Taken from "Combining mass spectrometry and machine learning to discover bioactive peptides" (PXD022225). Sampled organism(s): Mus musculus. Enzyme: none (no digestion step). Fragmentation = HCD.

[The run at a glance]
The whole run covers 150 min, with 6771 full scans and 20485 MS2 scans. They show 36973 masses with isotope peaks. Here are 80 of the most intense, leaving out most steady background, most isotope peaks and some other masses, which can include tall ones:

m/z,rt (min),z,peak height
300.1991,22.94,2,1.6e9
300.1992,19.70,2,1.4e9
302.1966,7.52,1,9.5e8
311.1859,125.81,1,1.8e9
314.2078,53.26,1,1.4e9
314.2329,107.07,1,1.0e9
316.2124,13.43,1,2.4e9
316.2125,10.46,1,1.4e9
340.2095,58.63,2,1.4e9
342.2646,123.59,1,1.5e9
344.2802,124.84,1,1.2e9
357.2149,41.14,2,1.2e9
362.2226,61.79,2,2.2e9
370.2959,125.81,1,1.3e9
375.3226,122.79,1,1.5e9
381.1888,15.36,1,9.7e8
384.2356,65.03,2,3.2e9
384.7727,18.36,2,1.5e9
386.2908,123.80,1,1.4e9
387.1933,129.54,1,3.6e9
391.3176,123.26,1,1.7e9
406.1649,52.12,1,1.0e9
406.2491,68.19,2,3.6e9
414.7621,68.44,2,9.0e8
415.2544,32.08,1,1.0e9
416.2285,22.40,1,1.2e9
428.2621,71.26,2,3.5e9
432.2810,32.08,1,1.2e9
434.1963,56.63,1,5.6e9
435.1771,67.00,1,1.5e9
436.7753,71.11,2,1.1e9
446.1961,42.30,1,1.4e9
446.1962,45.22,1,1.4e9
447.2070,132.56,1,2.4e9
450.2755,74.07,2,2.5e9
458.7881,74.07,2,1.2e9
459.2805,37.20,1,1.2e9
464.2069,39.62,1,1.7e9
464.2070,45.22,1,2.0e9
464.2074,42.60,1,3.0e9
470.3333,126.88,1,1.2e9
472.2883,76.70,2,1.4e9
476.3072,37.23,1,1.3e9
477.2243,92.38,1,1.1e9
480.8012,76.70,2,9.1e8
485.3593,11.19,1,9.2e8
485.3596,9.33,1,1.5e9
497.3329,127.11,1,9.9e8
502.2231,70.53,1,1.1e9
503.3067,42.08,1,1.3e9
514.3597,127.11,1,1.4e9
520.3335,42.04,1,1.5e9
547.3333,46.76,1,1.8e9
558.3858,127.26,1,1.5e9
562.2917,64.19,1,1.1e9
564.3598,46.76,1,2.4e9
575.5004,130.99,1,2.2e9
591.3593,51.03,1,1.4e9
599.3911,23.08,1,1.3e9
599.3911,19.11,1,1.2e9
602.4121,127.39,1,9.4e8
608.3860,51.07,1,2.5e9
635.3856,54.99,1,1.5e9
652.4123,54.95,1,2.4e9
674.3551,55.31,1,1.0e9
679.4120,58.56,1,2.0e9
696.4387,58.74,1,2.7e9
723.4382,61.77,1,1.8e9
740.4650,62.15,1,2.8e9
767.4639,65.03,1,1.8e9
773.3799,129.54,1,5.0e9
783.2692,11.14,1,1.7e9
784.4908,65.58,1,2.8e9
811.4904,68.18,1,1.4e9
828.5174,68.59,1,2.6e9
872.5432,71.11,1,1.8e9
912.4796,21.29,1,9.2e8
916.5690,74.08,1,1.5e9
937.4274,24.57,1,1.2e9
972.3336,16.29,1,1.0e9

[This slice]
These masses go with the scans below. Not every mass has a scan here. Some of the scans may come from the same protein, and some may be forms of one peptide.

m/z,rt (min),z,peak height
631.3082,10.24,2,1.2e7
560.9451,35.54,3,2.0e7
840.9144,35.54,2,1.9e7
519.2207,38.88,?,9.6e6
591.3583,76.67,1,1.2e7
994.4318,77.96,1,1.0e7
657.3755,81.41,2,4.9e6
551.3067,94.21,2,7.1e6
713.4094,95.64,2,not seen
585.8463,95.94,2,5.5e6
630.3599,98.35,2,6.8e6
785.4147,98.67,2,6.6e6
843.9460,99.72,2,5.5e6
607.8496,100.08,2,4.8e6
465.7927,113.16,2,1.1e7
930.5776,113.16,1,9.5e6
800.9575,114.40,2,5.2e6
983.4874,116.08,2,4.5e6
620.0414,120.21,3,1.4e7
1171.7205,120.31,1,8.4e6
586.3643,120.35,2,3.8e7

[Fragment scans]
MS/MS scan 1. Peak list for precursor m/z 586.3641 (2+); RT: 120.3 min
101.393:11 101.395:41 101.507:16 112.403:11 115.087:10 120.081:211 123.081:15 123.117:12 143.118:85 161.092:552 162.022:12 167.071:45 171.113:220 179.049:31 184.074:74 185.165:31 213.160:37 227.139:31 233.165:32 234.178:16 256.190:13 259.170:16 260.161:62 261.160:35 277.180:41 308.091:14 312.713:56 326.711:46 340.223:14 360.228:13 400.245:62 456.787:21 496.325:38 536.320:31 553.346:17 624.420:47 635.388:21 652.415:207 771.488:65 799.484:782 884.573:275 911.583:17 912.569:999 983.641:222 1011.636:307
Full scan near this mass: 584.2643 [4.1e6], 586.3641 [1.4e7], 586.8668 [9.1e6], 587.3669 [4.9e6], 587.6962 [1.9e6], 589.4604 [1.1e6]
Explained peaks:
y2: 161.092
y3: 260.161
b2: 227.139
b3: 340.223
b4: 496.325
b5: 553.346
b5^2+: 277.180
b6: 652.415
b6^2+: 326.711
b7: 799.484
b7^2+: 400.245
b8: 912.569
b8^2+: 456.787
b9: 1011.636
b5-NH3: 536.320
b6-NH3: 635.388
a6: 624.420
a7: 771.488
a8: 884.573
a9: 983.641
int. VA-CO: 143.118
int. VA: 171.113
int. IV-CO: 185.165
int. IV: 213.160
int. FI-CO: 233.165
int. FI: 261.160
int. VFI: 360.228
Imm-F: 120.081
Ranking:
1. [Acetyl]-ALLRGVFIVAA (prob. 0.99)

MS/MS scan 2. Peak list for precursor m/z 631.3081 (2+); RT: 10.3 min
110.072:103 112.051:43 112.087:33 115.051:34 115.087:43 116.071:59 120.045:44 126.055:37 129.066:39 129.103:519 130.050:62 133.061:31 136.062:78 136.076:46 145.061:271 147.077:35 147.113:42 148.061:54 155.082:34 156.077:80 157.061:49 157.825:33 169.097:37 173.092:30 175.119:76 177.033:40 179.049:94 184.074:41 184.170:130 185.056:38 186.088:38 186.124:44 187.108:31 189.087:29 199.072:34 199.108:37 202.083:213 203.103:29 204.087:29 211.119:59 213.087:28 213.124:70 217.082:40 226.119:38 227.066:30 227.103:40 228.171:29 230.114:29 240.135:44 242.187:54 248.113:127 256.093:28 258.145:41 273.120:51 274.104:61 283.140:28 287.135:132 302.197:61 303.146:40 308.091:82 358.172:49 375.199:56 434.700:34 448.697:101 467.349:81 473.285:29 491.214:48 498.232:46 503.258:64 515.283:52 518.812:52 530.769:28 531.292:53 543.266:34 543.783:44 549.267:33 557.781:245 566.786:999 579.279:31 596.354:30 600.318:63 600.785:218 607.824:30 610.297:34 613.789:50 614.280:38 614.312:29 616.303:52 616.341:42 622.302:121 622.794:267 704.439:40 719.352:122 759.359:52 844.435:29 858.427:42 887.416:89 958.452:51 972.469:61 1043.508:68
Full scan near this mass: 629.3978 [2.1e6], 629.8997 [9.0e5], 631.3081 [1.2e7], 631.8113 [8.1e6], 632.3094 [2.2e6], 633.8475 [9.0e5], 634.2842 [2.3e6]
Explained peaks:
y1: 148.061
y3: 375.199
y4: 503.258
y5: 616.341
y6: 719.352
y9^2+: 530.769
b2: 202.083
b3: 273.120
b5: 543.266
b7: 759.359
b8: 887.416
b9: 958.452
b10^2+: 557.781
y1-H2O: 130.050
y2-NH3: 287.135
y3-NH3: 358.172
y7-NH3: 858.427
y8-NH3: 972.469
y9-NH3: 1043.508
y10-NH3^2+: 579.279
b2-H2O: 184.074
b2-NH3: 185.056
b3-NH3: 256.093
b10-NH3^2+: 549.267
precursor-H2O^2+: 622.302
precursor-NH3^2+: 622.794
Imm-R-NH3: 112.087
Ranking:
1. SNANRCLQARE (prob. 0.99)

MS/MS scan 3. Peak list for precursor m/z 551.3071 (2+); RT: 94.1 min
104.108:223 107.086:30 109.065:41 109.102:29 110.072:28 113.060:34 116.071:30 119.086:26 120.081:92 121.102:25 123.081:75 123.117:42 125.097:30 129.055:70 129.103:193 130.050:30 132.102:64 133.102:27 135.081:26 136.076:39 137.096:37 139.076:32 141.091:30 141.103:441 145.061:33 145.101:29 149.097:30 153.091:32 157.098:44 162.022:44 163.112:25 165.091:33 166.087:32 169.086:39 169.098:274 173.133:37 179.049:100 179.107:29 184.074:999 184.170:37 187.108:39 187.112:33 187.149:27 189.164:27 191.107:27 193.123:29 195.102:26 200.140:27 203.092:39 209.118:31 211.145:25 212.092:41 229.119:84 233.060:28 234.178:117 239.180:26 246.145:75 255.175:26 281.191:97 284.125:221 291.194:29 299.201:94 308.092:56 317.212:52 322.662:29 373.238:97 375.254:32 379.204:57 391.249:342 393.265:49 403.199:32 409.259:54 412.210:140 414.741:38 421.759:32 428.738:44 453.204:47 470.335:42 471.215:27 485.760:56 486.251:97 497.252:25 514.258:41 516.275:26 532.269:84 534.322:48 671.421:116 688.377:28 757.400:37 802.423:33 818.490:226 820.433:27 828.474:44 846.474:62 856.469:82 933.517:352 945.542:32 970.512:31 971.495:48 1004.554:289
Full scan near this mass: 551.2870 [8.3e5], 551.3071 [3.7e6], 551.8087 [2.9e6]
Explained peaks:
y1: 132.102
y2: 246.145
y6: 671.421
y7: 818.490
y8: 933.517
y9: 1004.554
b2: 169.098
b3: 284.125
b6^2+: 322.662
b7: 757.400
b7^2+: 379.204
b8: 856.469
b8^2+: 428.738
b9: 970.512
b9^2+: 485.760
y2-NH3: 229.119
a2: 141.103
a8: 828.474
Imm-F: 120.081
Ranking:
1. PADFGRLVNL (prob. 0.99)

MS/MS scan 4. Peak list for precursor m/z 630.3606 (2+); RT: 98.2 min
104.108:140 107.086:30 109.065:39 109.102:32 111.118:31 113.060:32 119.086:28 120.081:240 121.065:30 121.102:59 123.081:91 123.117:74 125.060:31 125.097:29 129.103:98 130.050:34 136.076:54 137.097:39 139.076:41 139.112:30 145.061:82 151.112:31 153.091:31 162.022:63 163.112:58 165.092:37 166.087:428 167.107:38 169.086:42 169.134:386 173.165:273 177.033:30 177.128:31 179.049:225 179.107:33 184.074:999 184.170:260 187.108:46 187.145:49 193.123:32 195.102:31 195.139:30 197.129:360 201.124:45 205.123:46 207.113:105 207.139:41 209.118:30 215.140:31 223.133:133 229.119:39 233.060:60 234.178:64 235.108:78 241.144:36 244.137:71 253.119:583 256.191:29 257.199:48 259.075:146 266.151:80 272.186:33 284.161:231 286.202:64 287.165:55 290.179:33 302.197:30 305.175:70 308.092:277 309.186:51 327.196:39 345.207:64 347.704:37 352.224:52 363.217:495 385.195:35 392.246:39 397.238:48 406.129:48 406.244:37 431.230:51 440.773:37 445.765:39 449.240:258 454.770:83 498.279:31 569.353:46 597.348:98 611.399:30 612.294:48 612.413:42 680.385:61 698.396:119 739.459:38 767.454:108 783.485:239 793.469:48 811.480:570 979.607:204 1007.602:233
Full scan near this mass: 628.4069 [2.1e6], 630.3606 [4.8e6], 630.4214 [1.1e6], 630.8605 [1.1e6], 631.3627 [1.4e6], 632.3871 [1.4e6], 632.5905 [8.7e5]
Explained peaks:
y1: 166.087
y2: 253.119
y4: 449.240
b3: 385.195
b4: 498.279
b5: 597.348
b6: 698.396
b7: 811.480
b7^2+: 406.244
b8^2+: 454.770
b9: 1007.602
y2-H2O: 235.108
y4-H2O: 431.230
b6-H2O: 680.385
b7-H2O: 793.469
b7-H2O^2+: 397.238
b8-H2O^2+: 445.765
a5: 569.353
a7: 783.485
a9: 979.607
int. PVS-H2O: 266.151
int. PVS: 284.161
Imm-F: 120.081
Ranking:
1. NNRLVTLPVSF (prob. 0.99)

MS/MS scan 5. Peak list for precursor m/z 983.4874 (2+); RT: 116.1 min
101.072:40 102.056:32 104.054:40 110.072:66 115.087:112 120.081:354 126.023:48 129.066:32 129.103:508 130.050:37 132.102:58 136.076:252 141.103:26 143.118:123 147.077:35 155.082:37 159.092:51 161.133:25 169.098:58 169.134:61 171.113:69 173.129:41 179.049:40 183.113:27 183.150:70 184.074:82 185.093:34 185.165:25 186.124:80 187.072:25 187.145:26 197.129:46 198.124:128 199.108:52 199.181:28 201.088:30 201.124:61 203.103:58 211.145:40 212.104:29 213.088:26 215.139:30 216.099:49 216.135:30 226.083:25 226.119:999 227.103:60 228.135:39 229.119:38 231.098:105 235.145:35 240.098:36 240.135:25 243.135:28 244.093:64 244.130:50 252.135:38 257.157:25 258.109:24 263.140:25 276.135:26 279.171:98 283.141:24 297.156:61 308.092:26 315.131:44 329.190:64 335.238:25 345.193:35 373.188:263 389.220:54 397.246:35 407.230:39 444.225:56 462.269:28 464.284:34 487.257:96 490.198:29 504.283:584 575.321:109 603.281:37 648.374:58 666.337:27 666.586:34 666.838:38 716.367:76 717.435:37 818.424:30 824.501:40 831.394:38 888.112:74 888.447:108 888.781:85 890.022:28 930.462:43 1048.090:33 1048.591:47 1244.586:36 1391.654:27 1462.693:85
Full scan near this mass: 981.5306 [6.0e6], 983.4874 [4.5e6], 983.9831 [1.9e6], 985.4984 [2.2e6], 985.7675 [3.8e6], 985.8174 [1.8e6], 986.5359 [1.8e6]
Explained peaks:
y1: 132.102
y2: 279.171
y3: 407.230
y4: 504.283
y5: 575.321
b2: 244.130
b4: 490.198
b5: 603.281
b6: 716.367
b7: 831.394
b8: 930.462
b11: 1244.586
b12: 1391.654
b13: 1462.693
y3-H2O: 389.220
y4-NH3: 487.257
b2-H2O: 226.119
b2-NH3: 227.103
a2: 216.135
int. APQ: 297.156
int. NEA: 315.131
int. PQF: 373.188
int. FAPQ: 444.225
Imm-Q: 101.072
Imm-E: 102.056
Imm-M: 104.054
Imm-F: 120.081
Ranking:
1. KDMDLIDVNEAFAPQFL (prob. 0.99)

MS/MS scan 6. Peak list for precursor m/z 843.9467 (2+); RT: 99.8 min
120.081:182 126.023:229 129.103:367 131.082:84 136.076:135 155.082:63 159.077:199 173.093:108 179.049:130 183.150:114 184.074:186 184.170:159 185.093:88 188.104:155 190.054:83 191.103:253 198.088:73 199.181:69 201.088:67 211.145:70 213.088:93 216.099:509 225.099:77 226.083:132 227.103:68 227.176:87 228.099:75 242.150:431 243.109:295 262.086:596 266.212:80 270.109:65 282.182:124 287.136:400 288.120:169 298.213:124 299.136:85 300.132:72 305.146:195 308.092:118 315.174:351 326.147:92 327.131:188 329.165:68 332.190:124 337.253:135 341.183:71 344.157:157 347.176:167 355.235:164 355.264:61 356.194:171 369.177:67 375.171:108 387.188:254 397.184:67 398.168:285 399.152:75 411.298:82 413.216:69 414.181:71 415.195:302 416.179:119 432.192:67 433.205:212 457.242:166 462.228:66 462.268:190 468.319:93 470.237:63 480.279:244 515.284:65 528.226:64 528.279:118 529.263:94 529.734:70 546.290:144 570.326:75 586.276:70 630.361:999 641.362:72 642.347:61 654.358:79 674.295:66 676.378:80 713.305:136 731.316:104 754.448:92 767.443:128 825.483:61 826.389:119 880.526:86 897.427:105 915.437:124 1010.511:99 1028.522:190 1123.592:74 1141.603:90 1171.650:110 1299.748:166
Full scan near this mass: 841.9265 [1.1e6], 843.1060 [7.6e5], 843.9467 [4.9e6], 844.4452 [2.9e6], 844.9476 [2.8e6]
Explained peaks:
y2: 191.103
y3: 305.146
y4: 433.205
y5: 546.290
b2: 159.077
b3: 262.086
b4: 375.171
b5: 432.192
b8: 674.295
b9: 731.316
b11: 915.437
b12: 1028.522
b13: 1141.603
y2-H2O: 173.093
y3-H2O: 287.136
y3-NH3: 288.120
y4-H2O: 415.195
y4-NH3: 416.179
y5-H2O: 528.279
y5-NH3: 529.263
y6-H2O: 641.362
y6-NH3: 642.347
y7-H2O: 754.448
y8-H2O: 825.483
b5-H2O: 414.181
b7-H2O: 528.226
b9-H2O: 713.305
b10-H2O: 826.389
b11-H2O: 897.427
b12-H2O: 1010.511
b13-H2O: 1123.592
a2: 131.082
a4: 347.176
int. GIA: 242.150
int. GGQ: 243.109
int. IAL: 298.213
int. GGGQ: 300.132
int. QNT-H2O: 326.147
int. QNT: 344.157
int. IIQ: 355.235
int. IQN: 356.194
int. IALI: 411.298
int. IQNT: 457.242
int. LIIQ: 468.319
Ranking:
1. SACIGGGQGIALIIQNTA (prob. 0.99)

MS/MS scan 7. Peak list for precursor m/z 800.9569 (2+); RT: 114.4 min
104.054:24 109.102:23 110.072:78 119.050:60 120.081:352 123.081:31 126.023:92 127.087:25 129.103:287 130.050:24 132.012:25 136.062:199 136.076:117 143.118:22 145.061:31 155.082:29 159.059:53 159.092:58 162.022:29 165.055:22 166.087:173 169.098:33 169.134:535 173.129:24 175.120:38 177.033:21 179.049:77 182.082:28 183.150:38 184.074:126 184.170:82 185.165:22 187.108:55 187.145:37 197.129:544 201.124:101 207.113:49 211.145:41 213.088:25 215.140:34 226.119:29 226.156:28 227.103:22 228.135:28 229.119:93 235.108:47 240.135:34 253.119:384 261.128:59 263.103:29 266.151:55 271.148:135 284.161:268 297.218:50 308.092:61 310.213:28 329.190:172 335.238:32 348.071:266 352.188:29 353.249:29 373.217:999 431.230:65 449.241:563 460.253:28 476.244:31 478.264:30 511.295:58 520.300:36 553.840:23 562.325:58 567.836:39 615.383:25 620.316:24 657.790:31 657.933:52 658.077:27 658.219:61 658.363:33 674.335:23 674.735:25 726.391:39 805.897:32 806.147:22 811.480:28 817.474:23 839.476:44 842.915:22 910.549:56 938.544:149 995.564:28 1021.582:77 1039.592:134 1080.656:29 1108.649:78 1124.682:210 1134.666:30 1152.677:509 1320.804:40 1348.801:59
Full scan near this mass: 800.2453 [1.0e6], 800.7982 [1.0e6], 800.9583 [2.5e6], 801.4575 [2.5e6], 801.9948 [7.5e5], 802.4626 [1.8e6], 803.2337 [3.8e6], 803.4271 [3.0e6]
Against scan 4, the neutral mass is about 341.19 Da heavier. Shared peaks include scan 4's y1, y2 and y4. Moved by the same mass: scan 4's b3 to 726.391 (b6 here), b4 to 839.476 (b7 here), b5 to 938.544 (b8 here), b6 to 1039.592 (b9 here), b7 to 1152.677 (b10 here).
Explained peaks:
y1: 166.087
y2: 253.119
y3: 352.188
y4: 449.241
y5: 562.325
b2: 229.119
b6: 726.391
b7: 839.476
b8: 938.544
b9: 1039.592
b9^2+: 520.300
b10: 1152.677
b12: 1348.801
y2-H2O: 235.108
y4-H2O: 431.230
b9-H2O: 1021.582
b9-H2O^2+: 511.295
b10-H2O: 1134.666
b10-H2O^2+: 567.836
a2: 201.124
a7: 811.480
a8: 910.549
a10: 1124.682
a12: 1320.804
int. PVS-H2O: 266.151
int. PVS: 284.161
int. LPV: 310.213
Imm-F: 120.081
Ranking:
1. DLLNNRLVTLPVSF (prob. 0.98)

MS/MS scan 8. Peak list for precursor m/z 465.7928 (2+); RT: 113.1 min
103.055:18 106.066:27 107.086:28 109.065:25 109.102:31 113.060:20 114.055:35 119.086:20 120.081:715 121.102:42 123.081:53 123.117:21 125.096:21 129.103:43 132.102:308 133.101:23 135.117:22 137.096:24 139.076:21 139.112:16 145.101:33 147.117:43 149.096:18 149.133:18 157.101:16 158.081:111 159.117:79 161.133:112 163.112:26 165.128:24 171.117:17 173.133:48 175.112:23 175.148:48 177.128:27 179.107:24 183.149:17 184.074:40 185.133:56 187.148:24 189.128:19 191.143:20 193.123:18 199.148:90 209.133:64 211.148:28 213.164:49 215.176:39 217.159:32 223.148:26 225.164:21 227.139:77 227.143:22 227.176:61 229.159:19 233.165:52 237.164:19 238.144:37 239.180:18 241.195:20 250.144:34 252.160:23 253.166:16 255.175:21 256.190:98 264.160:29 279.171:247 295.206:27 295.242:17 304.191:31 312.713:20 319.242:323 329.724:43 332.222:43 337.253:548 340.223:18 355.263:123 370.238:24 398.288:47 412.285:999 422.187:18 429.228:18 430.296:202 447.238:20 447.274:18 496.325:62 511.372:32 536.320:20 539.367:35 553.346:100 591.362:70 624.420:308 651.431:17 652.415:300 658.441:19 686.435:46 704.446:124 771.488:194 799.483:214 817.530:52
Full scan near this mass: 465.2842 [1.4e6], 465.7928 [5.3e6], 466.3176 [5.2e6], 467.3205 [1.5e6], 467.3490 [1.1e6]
Compared with scan 1, the neutral mass is about 241.14 Da lighter. The peaks in common include that scan's b2, b3, b4, b5, b6 and b7.
Explained peaks:
y1: 132.102
y2: 279.171
y5: 591.362
y6: 704.446
y7: 817.530
b1: 114.055
b2: 227.139
b3: 340.223
b4: 496.325
b5: 553.346
b6: 652.415
b7: 799.483
b5-NH3: 536.320
a6: 624.420
a7: 771.488
Imm-F: 120.081
Ranking:
1. [Acetyl]-ALLRGVFI (prob. 0.99)

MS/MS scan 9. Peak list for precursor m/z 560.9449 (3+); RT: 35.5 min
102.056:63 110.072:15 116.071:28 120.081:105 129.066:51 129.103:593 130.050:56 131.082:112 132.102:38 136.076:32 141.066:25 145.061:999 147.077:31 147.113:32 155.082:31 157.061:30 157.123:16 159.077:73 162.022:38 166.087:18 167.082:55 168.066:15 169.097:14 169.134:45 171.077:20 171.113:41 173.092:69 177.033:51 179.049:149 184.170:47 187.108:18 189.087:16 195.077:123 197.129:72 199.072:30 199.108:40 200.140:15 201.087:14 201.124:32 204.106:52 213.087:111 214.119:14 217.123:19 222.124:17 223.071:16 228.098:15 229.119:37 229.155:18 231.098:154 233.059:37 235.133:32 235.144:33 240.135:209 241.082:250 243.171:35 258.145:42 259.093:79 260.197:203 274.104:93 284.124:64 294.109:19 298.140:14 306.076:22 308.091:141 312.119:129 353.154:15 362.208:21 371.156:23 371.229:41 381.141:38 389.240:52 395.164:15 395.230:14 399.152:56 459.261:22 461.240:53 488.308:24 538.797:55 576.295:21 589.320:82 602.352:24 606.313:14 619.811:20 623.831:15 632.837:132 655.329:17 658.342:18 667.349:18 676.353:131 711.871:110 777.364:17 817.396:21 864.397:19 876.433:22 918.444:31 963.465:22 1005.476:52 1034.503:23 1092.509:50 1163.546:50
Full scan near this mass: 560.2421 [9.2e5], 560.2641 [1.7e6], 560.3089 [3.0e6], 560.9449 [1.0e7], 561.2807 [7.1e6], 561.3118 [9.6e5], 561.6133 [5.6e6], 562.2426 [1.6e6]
Explained peaks:
y1: 132.102
y2: 260.197
y3: 389.240
y4: 488.308
y5: 602.352
y9^2+: 538.797
y10^2+: 589.320
y11^2+: 632.837
y12^2+: 676.353
y13^2+: 711.871
b2: 259.093
y2-NH3: 243.171
y3-H2O: 371.229
y11-H2O^2+: 623.831
y12-H2O^2+: 667.349
b2-H2O: 241.082
b3-H2O: 312.119
b4-H2O: 399.152
a1: 102.056
a2: 231.098
Imm-F: 120.081
Ranking:
1. EEASSTGRNFNVEKI (prob. 0.99)

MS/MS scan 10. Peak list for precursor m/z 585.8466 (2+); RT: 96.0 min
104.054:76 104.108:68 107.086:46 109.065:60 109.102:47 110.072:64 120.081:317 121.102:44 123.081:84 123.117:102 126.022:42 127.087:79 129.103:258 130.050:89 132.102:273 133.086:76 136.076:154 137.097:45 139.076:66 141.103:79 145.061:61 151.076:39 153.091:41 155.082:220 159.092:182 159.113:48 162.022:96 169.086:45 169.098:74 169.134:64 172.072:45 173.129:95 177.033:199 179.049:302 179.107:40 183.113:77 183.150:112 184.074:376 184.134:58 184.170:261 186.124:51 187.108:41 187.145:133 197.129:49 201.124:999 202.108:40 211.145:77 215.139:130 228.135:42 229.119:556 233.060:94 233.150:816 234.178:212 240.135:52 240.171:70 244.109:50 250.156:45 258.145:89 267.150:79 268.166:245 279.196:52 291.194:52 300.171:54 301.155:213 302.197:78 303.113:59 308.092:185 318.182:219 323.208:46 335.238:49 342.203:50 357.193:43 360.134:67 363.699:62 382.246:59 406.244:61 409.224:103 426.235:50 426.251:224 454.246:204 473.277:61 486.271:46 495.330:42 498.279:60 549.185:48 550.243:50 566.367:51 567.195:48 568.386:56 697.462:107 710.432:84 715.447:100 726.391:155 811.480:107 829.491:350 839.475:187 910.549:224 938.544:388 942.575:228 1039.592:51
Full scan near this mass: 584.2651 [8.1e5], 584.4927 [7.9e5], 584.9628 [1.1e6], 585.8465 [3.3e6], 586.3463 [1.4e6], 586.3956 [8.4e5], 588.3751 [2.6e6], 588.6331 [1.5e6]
Compared with scan 7, this peptide measures about 430.22 Da lighter. Shared peaks include that scan's b2, b6, b7, b8 and b9. Shifted by that mass: scan 7's y5 to 132.102 (y1 here).
Explained peaks:
y1: 132.102
y2: 233.150
y6: 715.447
y7: 829.491
y8: 942.575
b2: 229.119
b3: 342.203
b6: 726.391
b6^2+: 363.699
b7: 839.475
b8: 938.544
b9: 1039.592
y2-H2O: 215.139
y7-H2O: 811.480
y7-H2O^2+: 406.244
a2: 201.124
a8: 910.549
int. LNNR: 498.279
Ranking:
1. DLLNNRLVTL (prob. 0.99)

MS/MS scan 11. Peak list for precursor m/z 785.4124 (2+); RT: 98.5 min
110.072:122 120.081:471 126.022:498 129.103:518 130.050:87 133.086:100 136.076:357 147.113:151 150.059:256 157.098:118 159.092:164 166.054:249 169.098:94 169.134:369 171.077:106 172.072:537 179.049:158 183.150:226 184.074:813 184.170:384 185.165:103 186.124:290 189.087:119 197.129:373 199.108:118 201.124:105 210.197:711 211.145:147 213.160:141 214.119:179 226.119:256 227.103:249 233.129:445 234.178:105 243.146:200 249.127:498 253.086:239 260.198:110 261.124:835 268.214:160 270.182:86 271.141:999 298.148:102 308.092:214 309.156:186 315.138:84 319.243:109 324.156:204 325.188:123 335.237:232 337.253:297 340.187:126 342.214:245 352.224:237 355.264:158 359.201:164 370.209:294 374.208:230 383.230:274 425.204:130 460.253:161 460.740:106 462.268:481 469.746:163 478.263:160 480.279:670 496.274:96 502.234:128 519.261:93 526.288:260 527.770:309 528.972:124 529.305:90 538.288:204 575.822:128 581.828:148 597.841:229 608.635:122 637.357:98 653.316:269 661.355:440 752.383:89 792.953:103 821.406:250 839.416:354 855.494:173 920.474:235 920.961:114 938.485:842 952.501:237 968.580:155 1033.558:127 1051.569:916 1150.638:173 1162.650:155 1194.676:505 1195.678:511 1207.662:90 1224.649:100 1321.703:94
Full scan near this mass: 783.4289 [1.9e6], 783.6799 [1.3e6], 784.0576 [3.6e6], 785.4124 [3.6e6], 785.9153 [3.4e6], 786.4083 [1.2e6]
Explained peaks:
y1: 150.059
y2: 249.127
y5: 519.261
b2: 197.129
b6: 637.357
b7: 752.383
b8: 839.416
b9: 938.485
b10: 1051.569
b11: 1150.638
b12: 1207.662
b13: 1321.703
y5-NH3: 502.234
b8-H2O: 821.406
b9-H2O: 920.474
b10-H2O: 1033.558
a2: 169.134
Ranking:
1. VPPETIDSVIVGNVM (prob. 0.98)

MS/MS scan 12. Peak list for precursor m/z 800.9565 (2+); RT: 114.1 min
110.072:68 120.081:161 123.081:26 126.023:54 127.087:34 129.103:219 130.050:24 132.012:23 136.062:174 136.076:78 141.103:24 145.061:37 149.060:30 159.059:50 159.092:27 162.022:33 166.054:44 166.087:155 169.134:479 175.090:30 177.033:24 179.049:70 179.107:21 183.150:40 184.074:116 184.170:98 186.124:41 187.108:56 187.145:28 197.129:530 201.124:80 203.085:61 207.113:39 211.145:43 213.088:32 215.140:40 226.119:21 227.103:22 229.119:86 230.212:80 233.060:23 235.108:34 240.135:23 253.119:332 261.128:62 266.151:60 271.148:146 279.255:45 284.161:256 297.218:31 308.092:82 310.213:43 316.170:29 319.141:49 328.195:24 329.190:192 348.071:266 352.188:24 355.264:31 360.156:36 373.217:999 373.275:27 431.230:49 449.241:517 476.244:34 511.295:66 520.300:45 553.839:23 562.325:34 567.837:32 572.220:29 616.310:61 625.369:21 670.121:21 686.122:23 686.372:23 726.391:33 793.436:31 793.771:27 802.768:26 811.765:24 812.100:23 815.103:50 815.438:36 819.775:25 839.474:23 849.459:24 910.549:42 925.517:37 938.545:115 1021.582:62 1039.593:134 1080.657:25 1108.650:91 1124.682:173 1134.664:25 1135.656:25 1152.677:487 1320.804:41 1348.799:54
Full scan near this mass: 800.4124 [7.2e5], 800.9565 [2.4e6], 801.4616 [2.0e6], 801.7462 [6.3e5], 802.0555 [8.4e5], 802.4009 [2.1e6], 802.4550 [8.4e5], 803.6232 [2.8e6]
The same precursor as scan 7 and at about the same time. The peaks in common include scan 7's b9^2+, b10, b12, y1, y2, y3, y4 and y5.
Explained peaks:
y1: 166.087
y2: 253.119
y3: 352.188
y4: 449.241
y5: 562.325
b2: 229.119
b6: 726.391
b7: 839.474
b8: 938.545
b9: 1039.593
b9^2+: 520.300
b10: 1152.677
b11^2+: 625.369
b12: 1348.799
y2-H2O: 235.108
y4-H2O: 431.230
b9-H2O: 1021.582
b9-H2O^2+: 511.295
b10-H2O: 1134.664
b10-NH3: 1135.656
b10-H2O^2+: 567.837
a2: 201.124
a8: 910.549
a10: 1124.682
a12: 1320.804
int. PVS-H2O: 266.151
int. PVS: 284.161
int. LPV: 310.213
Imm-F: 120.081
Ranking:
1. DLLNNRLVTLPVSF (prob. 0.99)

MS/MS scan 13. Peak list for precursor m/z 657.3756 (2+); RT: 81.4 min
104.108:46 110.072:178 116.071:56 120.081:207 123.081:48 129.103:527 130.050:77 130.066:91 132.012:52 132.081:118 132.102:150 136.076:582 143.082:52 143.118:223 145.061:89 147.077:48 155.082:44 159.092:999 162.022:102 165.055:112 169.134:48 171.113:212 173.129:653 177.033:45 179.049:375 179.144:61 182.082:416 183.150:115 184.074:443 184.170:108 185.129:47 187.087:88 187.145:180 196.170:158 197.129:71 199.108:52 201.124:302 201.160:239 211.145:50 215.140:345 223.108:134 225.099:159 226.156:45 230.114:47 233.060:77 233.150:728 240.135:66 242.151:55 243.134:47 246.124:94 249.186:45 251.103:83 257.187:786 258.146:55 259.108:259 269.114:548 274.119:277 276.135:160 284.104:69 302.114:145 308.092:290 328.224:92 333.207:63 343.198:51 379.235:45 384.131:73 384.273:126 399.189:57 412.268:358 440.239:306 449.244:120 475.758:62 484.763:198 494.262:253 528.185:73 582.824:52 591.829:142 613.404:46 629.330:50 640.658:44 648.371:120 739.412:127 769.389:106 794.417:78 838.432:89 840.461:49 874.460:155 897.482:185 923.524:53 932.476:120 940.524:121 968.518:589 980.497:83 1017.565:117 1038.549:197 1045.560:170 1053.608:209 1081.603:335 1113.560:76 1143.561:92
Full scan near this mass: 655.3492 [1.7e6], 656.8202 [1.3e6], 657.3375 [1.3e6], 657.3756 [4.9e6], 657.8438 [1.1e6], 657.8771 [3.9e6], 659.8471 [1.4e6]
Explained peaks:
y1: 132.102
y2: 233.150
b4: 412.268
b7: 739.412
b8: 840.461
b9: 897.482
b9^2+: 449.244
b10: 968.518
b10^2+: 484.763
b11: 1081.603
b12^2+: 591.829
y2-H2O: 215.140
y3-H2O: 328.224
b9-H2O^2+: 440.239
b10-H2O^2+: 475.758
b12-H2O^2+: 582.824
a4: 384.273
a10: 940.524
a11: 1053.608
precursor-H2O^2+: 648.371
int. TGA: 230.114
int. GAL: 242.151
int. TGAL: 343.198
Ranking:
1. RVGVPTETGALTL (prob. 0.99)
Probable co-eluting peptide: SLSEKPPAIDWA, charge 2, m/z 657.34; its peaks: b2 201.124, y2 276.135, y7 769.389, b9 923.524, b10 1038.549, y10 1113.560

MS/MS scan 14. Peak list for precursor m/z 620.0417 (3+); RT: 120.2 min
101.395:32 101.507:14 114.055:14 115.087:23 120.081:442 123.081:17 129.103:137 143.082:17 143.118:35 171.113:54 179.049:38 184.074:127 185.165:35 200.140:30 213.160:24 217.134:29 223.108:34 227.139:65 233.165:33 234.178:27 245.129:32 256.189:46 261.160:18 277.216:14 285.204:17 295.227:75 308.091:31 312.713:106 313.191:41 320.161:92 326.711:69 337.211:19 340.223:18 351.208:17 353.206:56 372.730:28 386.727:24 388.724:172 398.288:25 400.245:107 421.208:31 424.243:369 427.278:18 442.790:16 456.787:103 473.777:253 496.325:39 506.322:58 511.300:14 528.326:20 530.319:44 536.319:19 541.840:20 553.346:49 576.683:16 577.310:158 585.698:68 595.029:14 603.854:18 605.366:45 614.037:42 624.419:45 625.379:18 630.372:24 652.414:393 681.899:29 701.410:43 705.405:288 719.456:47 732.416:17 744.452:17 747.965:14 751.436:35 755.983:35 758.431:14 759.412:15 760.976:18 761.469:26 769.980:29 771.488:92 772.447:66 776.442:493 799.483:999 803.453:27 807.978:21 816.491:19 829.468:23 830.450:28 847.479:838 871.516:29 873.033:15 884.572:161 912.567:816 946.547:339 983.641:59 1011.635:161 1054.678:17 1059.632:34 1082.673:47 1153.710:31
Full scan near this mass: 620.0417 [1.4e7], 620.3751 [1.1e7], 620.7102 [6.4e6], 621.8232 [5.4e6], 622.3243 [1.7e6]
Compared with scan 1, the neutral mass is about 686.39 Da heavier. The peaks in common include that scan's b5, b6, b6^2+, b7, b7^2+, b8, b8^2+ and b9. Shifted by that mass: scan 1's y2 to 847.479 (y8 here), y3 to 946.547 (y9 here).
Explained peaks:
y2: 223.108
y3: 320.161
y4: 421.208
y5: 577.310
y6: 705.405
y6^2+: 353.206
y7: 776.442
y7^2+: 388.724
y8: 847.479
y8^2+: 424.243
y9: 946.547
y9^2+: 473.777
y10: 1059.632
y10^2+: 530.319
y11^2+: 603.854
y13^2+: 681.899
y15^2+: 816.491
y16^2+: 873.033
b1: 114.055
b2: 227.139
b3: 340.223
b4: 496.325
b5: 553.346
b6: 652.414
b6^2+: 326.711
b7: 799.483
b7^2+: 400.245
b8: 912.567
b8^2+: 456.787
b9: 1011.635
b9^2+: 506.322
b10: 1082.673
b10^2+: 541.840
b11: 1153.710
b13^2+: 719.456
b14^2+: 769.980
y7-H2O: 758.431
y7-NH3: 759.412
y8-H2O: 829.468
y8-NH3: 830.450
y14-NH3^2+: 751.436
y15-NH3^2+: 807.978
b5-NH3: 536.319
b14-H2O^2+: 760.976
b14-NH3^2+: 761.469
a6: 624.419
a7: 771.488
a8: 884.572
a9: 983.641
a10: 1054.678
precursor-H2O^3+: 614.037
int. AA-CO: 115.087
int. AA: 143.082
int. VA-CO: 143.118
int. VA: 171.113
int. IV-CO: 185.165
int. AK: 200.140
int. IV: 213.160
int. PF-CO: 217.134
int. FI-CO: 233.165
int. PF: 245.129
int. FI: 261.160
int. KR: 285.204
int. AAKR: 427.278
Imm-F: 120.081
Ranking:
1. [Acetyl]-ALLRGVFIVAAKRTPFG (prob. 0.99)

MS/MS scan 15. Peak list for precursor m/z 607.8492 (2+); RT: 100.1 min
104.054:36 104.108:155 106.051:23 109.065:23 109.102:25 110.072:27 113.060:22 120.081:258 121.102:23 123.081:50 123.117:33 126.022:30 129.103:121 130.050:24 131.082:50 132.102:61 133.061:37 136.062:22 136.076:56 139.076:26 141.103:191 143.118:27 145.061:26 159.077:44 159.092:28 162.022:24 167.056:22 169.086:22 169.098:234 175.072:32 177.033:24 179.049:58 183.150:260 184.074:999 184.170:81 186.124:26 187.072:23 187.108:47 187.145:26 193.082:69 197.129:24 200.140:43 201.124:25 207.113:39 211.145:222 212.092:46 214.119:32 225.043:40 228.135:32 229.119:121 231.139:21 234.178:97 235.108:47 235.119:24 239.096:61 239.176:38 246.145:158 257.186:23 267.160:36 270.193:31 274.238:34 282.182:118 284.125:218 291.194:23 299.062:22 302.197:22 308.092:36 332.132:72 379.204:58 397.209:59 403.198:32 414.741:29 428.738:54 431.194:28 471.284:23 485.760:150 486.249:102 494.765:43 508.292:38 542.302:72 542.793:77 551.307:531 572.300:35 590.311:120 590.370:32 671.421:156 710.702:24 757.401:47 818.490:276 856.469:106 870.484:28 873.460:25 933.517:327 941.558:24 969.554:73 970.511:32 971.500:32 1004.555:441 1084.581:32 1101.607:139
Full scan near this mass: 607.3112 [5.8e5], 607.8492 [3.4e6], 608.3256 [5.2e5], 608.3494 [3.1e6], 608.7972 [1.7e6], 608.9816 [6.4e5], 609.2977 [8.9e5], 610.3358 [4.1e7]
Against scan 3, the neutral mass is about 113.08 Da heavier. The peaks in common include scan 3's y1, y2, y6, y7, y8 and y9. Moved by the same mass, divided by the ion's charge: scan 3's b2 to 282.182 (b3 here), b3 to 397.209 (b4 here), b6^2+ to 379.204 (b7^2+ here), b7 to 870.484 (b8 here), b8 to 969.554 (b9 here).
Explained peaks:
y1: 132.102
y2: 246.145
y6: 671.421
y7: 818.490
y8: 933.517
y9: 1004.555
y10: 1101.607
y10^2+: 551.307
b2: 211.145
b3: 282.182
b4: 397.209
b7: 757.401
b7^2+: 379.204
b8: 870.484
b9: 969.554
b10^2+: 542.302
y2-H2O: 228.135
y2-NH3: 229.119
y10-NH3: 1084.581
y10-NH3^2+: 542.793
a2: 183.150
a9: 941.558
int. PA-CO: 141.103
int. AD-CO: 159.077
int. PA: 169.098
int. VN-CO: 186.124
int. AD: 187.072
int. VN: 214.119
int. RL: 270.193
int. PAD: 284.125
int. PADF: 431.194
Imm-F: 120.081
Ranking:
1. LPADFGRLVNL (prob. 0.99)

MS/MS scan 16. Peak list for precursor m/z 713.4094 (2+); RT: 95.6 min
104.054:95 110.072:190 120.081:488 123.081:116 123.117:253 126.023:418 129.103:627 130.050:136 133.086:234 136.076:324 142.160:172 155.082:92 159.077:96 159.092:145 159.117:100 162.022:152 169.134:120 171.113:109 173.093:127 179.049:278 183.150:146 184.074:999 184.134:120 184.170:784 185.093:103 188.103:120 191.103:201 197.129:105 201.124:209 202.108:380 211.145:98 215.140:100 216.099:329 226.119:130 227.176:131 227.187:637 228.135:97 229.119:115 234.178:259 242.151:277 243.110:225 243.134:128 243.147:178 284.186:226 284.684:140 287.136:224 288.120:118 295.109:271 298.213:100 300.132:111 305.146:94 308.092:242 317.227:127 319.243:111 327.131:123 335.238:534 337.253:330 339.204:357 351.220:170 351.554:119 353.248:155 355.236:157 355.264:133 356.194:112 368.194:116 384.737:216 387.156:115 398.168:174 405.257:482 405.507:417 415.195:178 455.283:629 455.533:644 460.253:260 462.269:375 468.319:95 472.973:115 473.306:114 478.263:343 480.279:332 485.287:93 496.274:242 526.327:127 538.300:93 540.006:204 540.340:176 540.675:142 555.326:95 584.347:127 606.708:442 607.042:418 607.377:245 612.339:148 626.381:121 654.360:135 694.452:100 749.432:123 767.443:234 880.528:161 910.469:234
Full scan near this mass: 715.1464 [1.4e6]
Against scan 6, this peptide measures about 261.07 Da lighter. The peaks in common include that scan's y2 and y3. Shifted by that mass: that scan's b5 to 171.113 (b2 here), b11 to 654.360 (b8 here), b12 to 767.443 (b9 here), b13 to 880.528 (b10 here).
Explained peaks:
y2: 191.103
y3: 305.146
b2: 171.113
b3: 228.135
b8: 654.360
b9: 767.443
b10: 880.528
y2-H2O: 173.093
y3-H2O: 287.136
y3-NH3: 288.120
y4-H2O: 415.195
b9-H2O: 749.432
Ranking:
1. IGGGQGIALIIQNTA (prob. 0.90)

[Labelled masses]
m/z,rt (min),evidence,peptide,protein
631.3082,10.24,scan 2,SNANRCLQARE,Mup11 (or a close relative)
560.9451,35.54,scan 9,EEASSTGRNFNVEKI,Mup11 (or a close relative)
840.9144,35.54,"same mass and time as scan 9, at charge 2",EEASSTGRNFNVEKI,Mup11 (or a close relative)
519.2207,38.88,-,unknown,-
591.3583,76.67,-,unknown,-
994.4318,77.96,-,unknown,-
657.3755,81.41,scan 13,RVGVPTETGALTL,Acaa2
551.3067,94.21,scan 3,PADFGRLVNL,Lrrc59
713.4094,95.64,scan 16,IGGGQGIALIIQNTA,Acaa2
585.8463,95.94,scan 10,DLLNNRLVTL,Lrrc59
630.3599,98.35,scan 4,NNRLVTLPVSF,Lrrc59
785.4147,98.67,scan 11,VPPETIDSVIVGNVM,Acaa2
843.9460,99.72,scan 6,SACIGGGQGIALIIQNTA,Acaa2
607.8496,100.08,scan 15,LPADFGRLVNL,Lrrc59
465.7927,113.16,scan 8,[Acetyl]-ALLRGVFI,Acaa2
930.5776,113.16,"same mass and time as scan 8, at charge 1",[Acetyl]-ALLRGVFI,Acaa2
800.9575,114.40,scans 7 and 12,DLLNNRLVTLPVSF,Lrrc59
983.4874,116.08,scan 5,KDMDLIDVNEAFAPQFL,Acaa2
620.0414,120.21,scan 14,[Acetyl]-ALLRGVFIVAAKRTPFG,Acaa2
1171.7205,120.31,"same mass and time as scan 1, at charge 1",[Acetyl]-ALLRGVFIVAA,Acaa2
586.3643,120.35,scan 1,[Acetyl]-ALLRGVFIVAA,Acaa2

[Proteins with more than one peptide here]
- Scans 1, 5, 6, 8, 11, 13, 14 and 16: 8 peptides of 3-ketoacyl-CoA thiolase, mitochondrial (Acaa2, Q8BWT1). These scans cover residues 2-18, 46-60, 76-88, 312-328 and 380-397 of its 397 residues.
- Scans 2 and 9: 2 peptides of Major urinary protein 11 (Mup11, P04938). These scans cover residues 20-34 and 171-181 of its 181 residues. Each could also come from a close relative.
- Scans 3, 4, 7, 10, 12 and 15: 5 peptides of Leucine-rich repeat-containing protein 59 (Lrrc59, Q922Q8). These scans cover residues 77-87 and 91-104 of its 307 residues.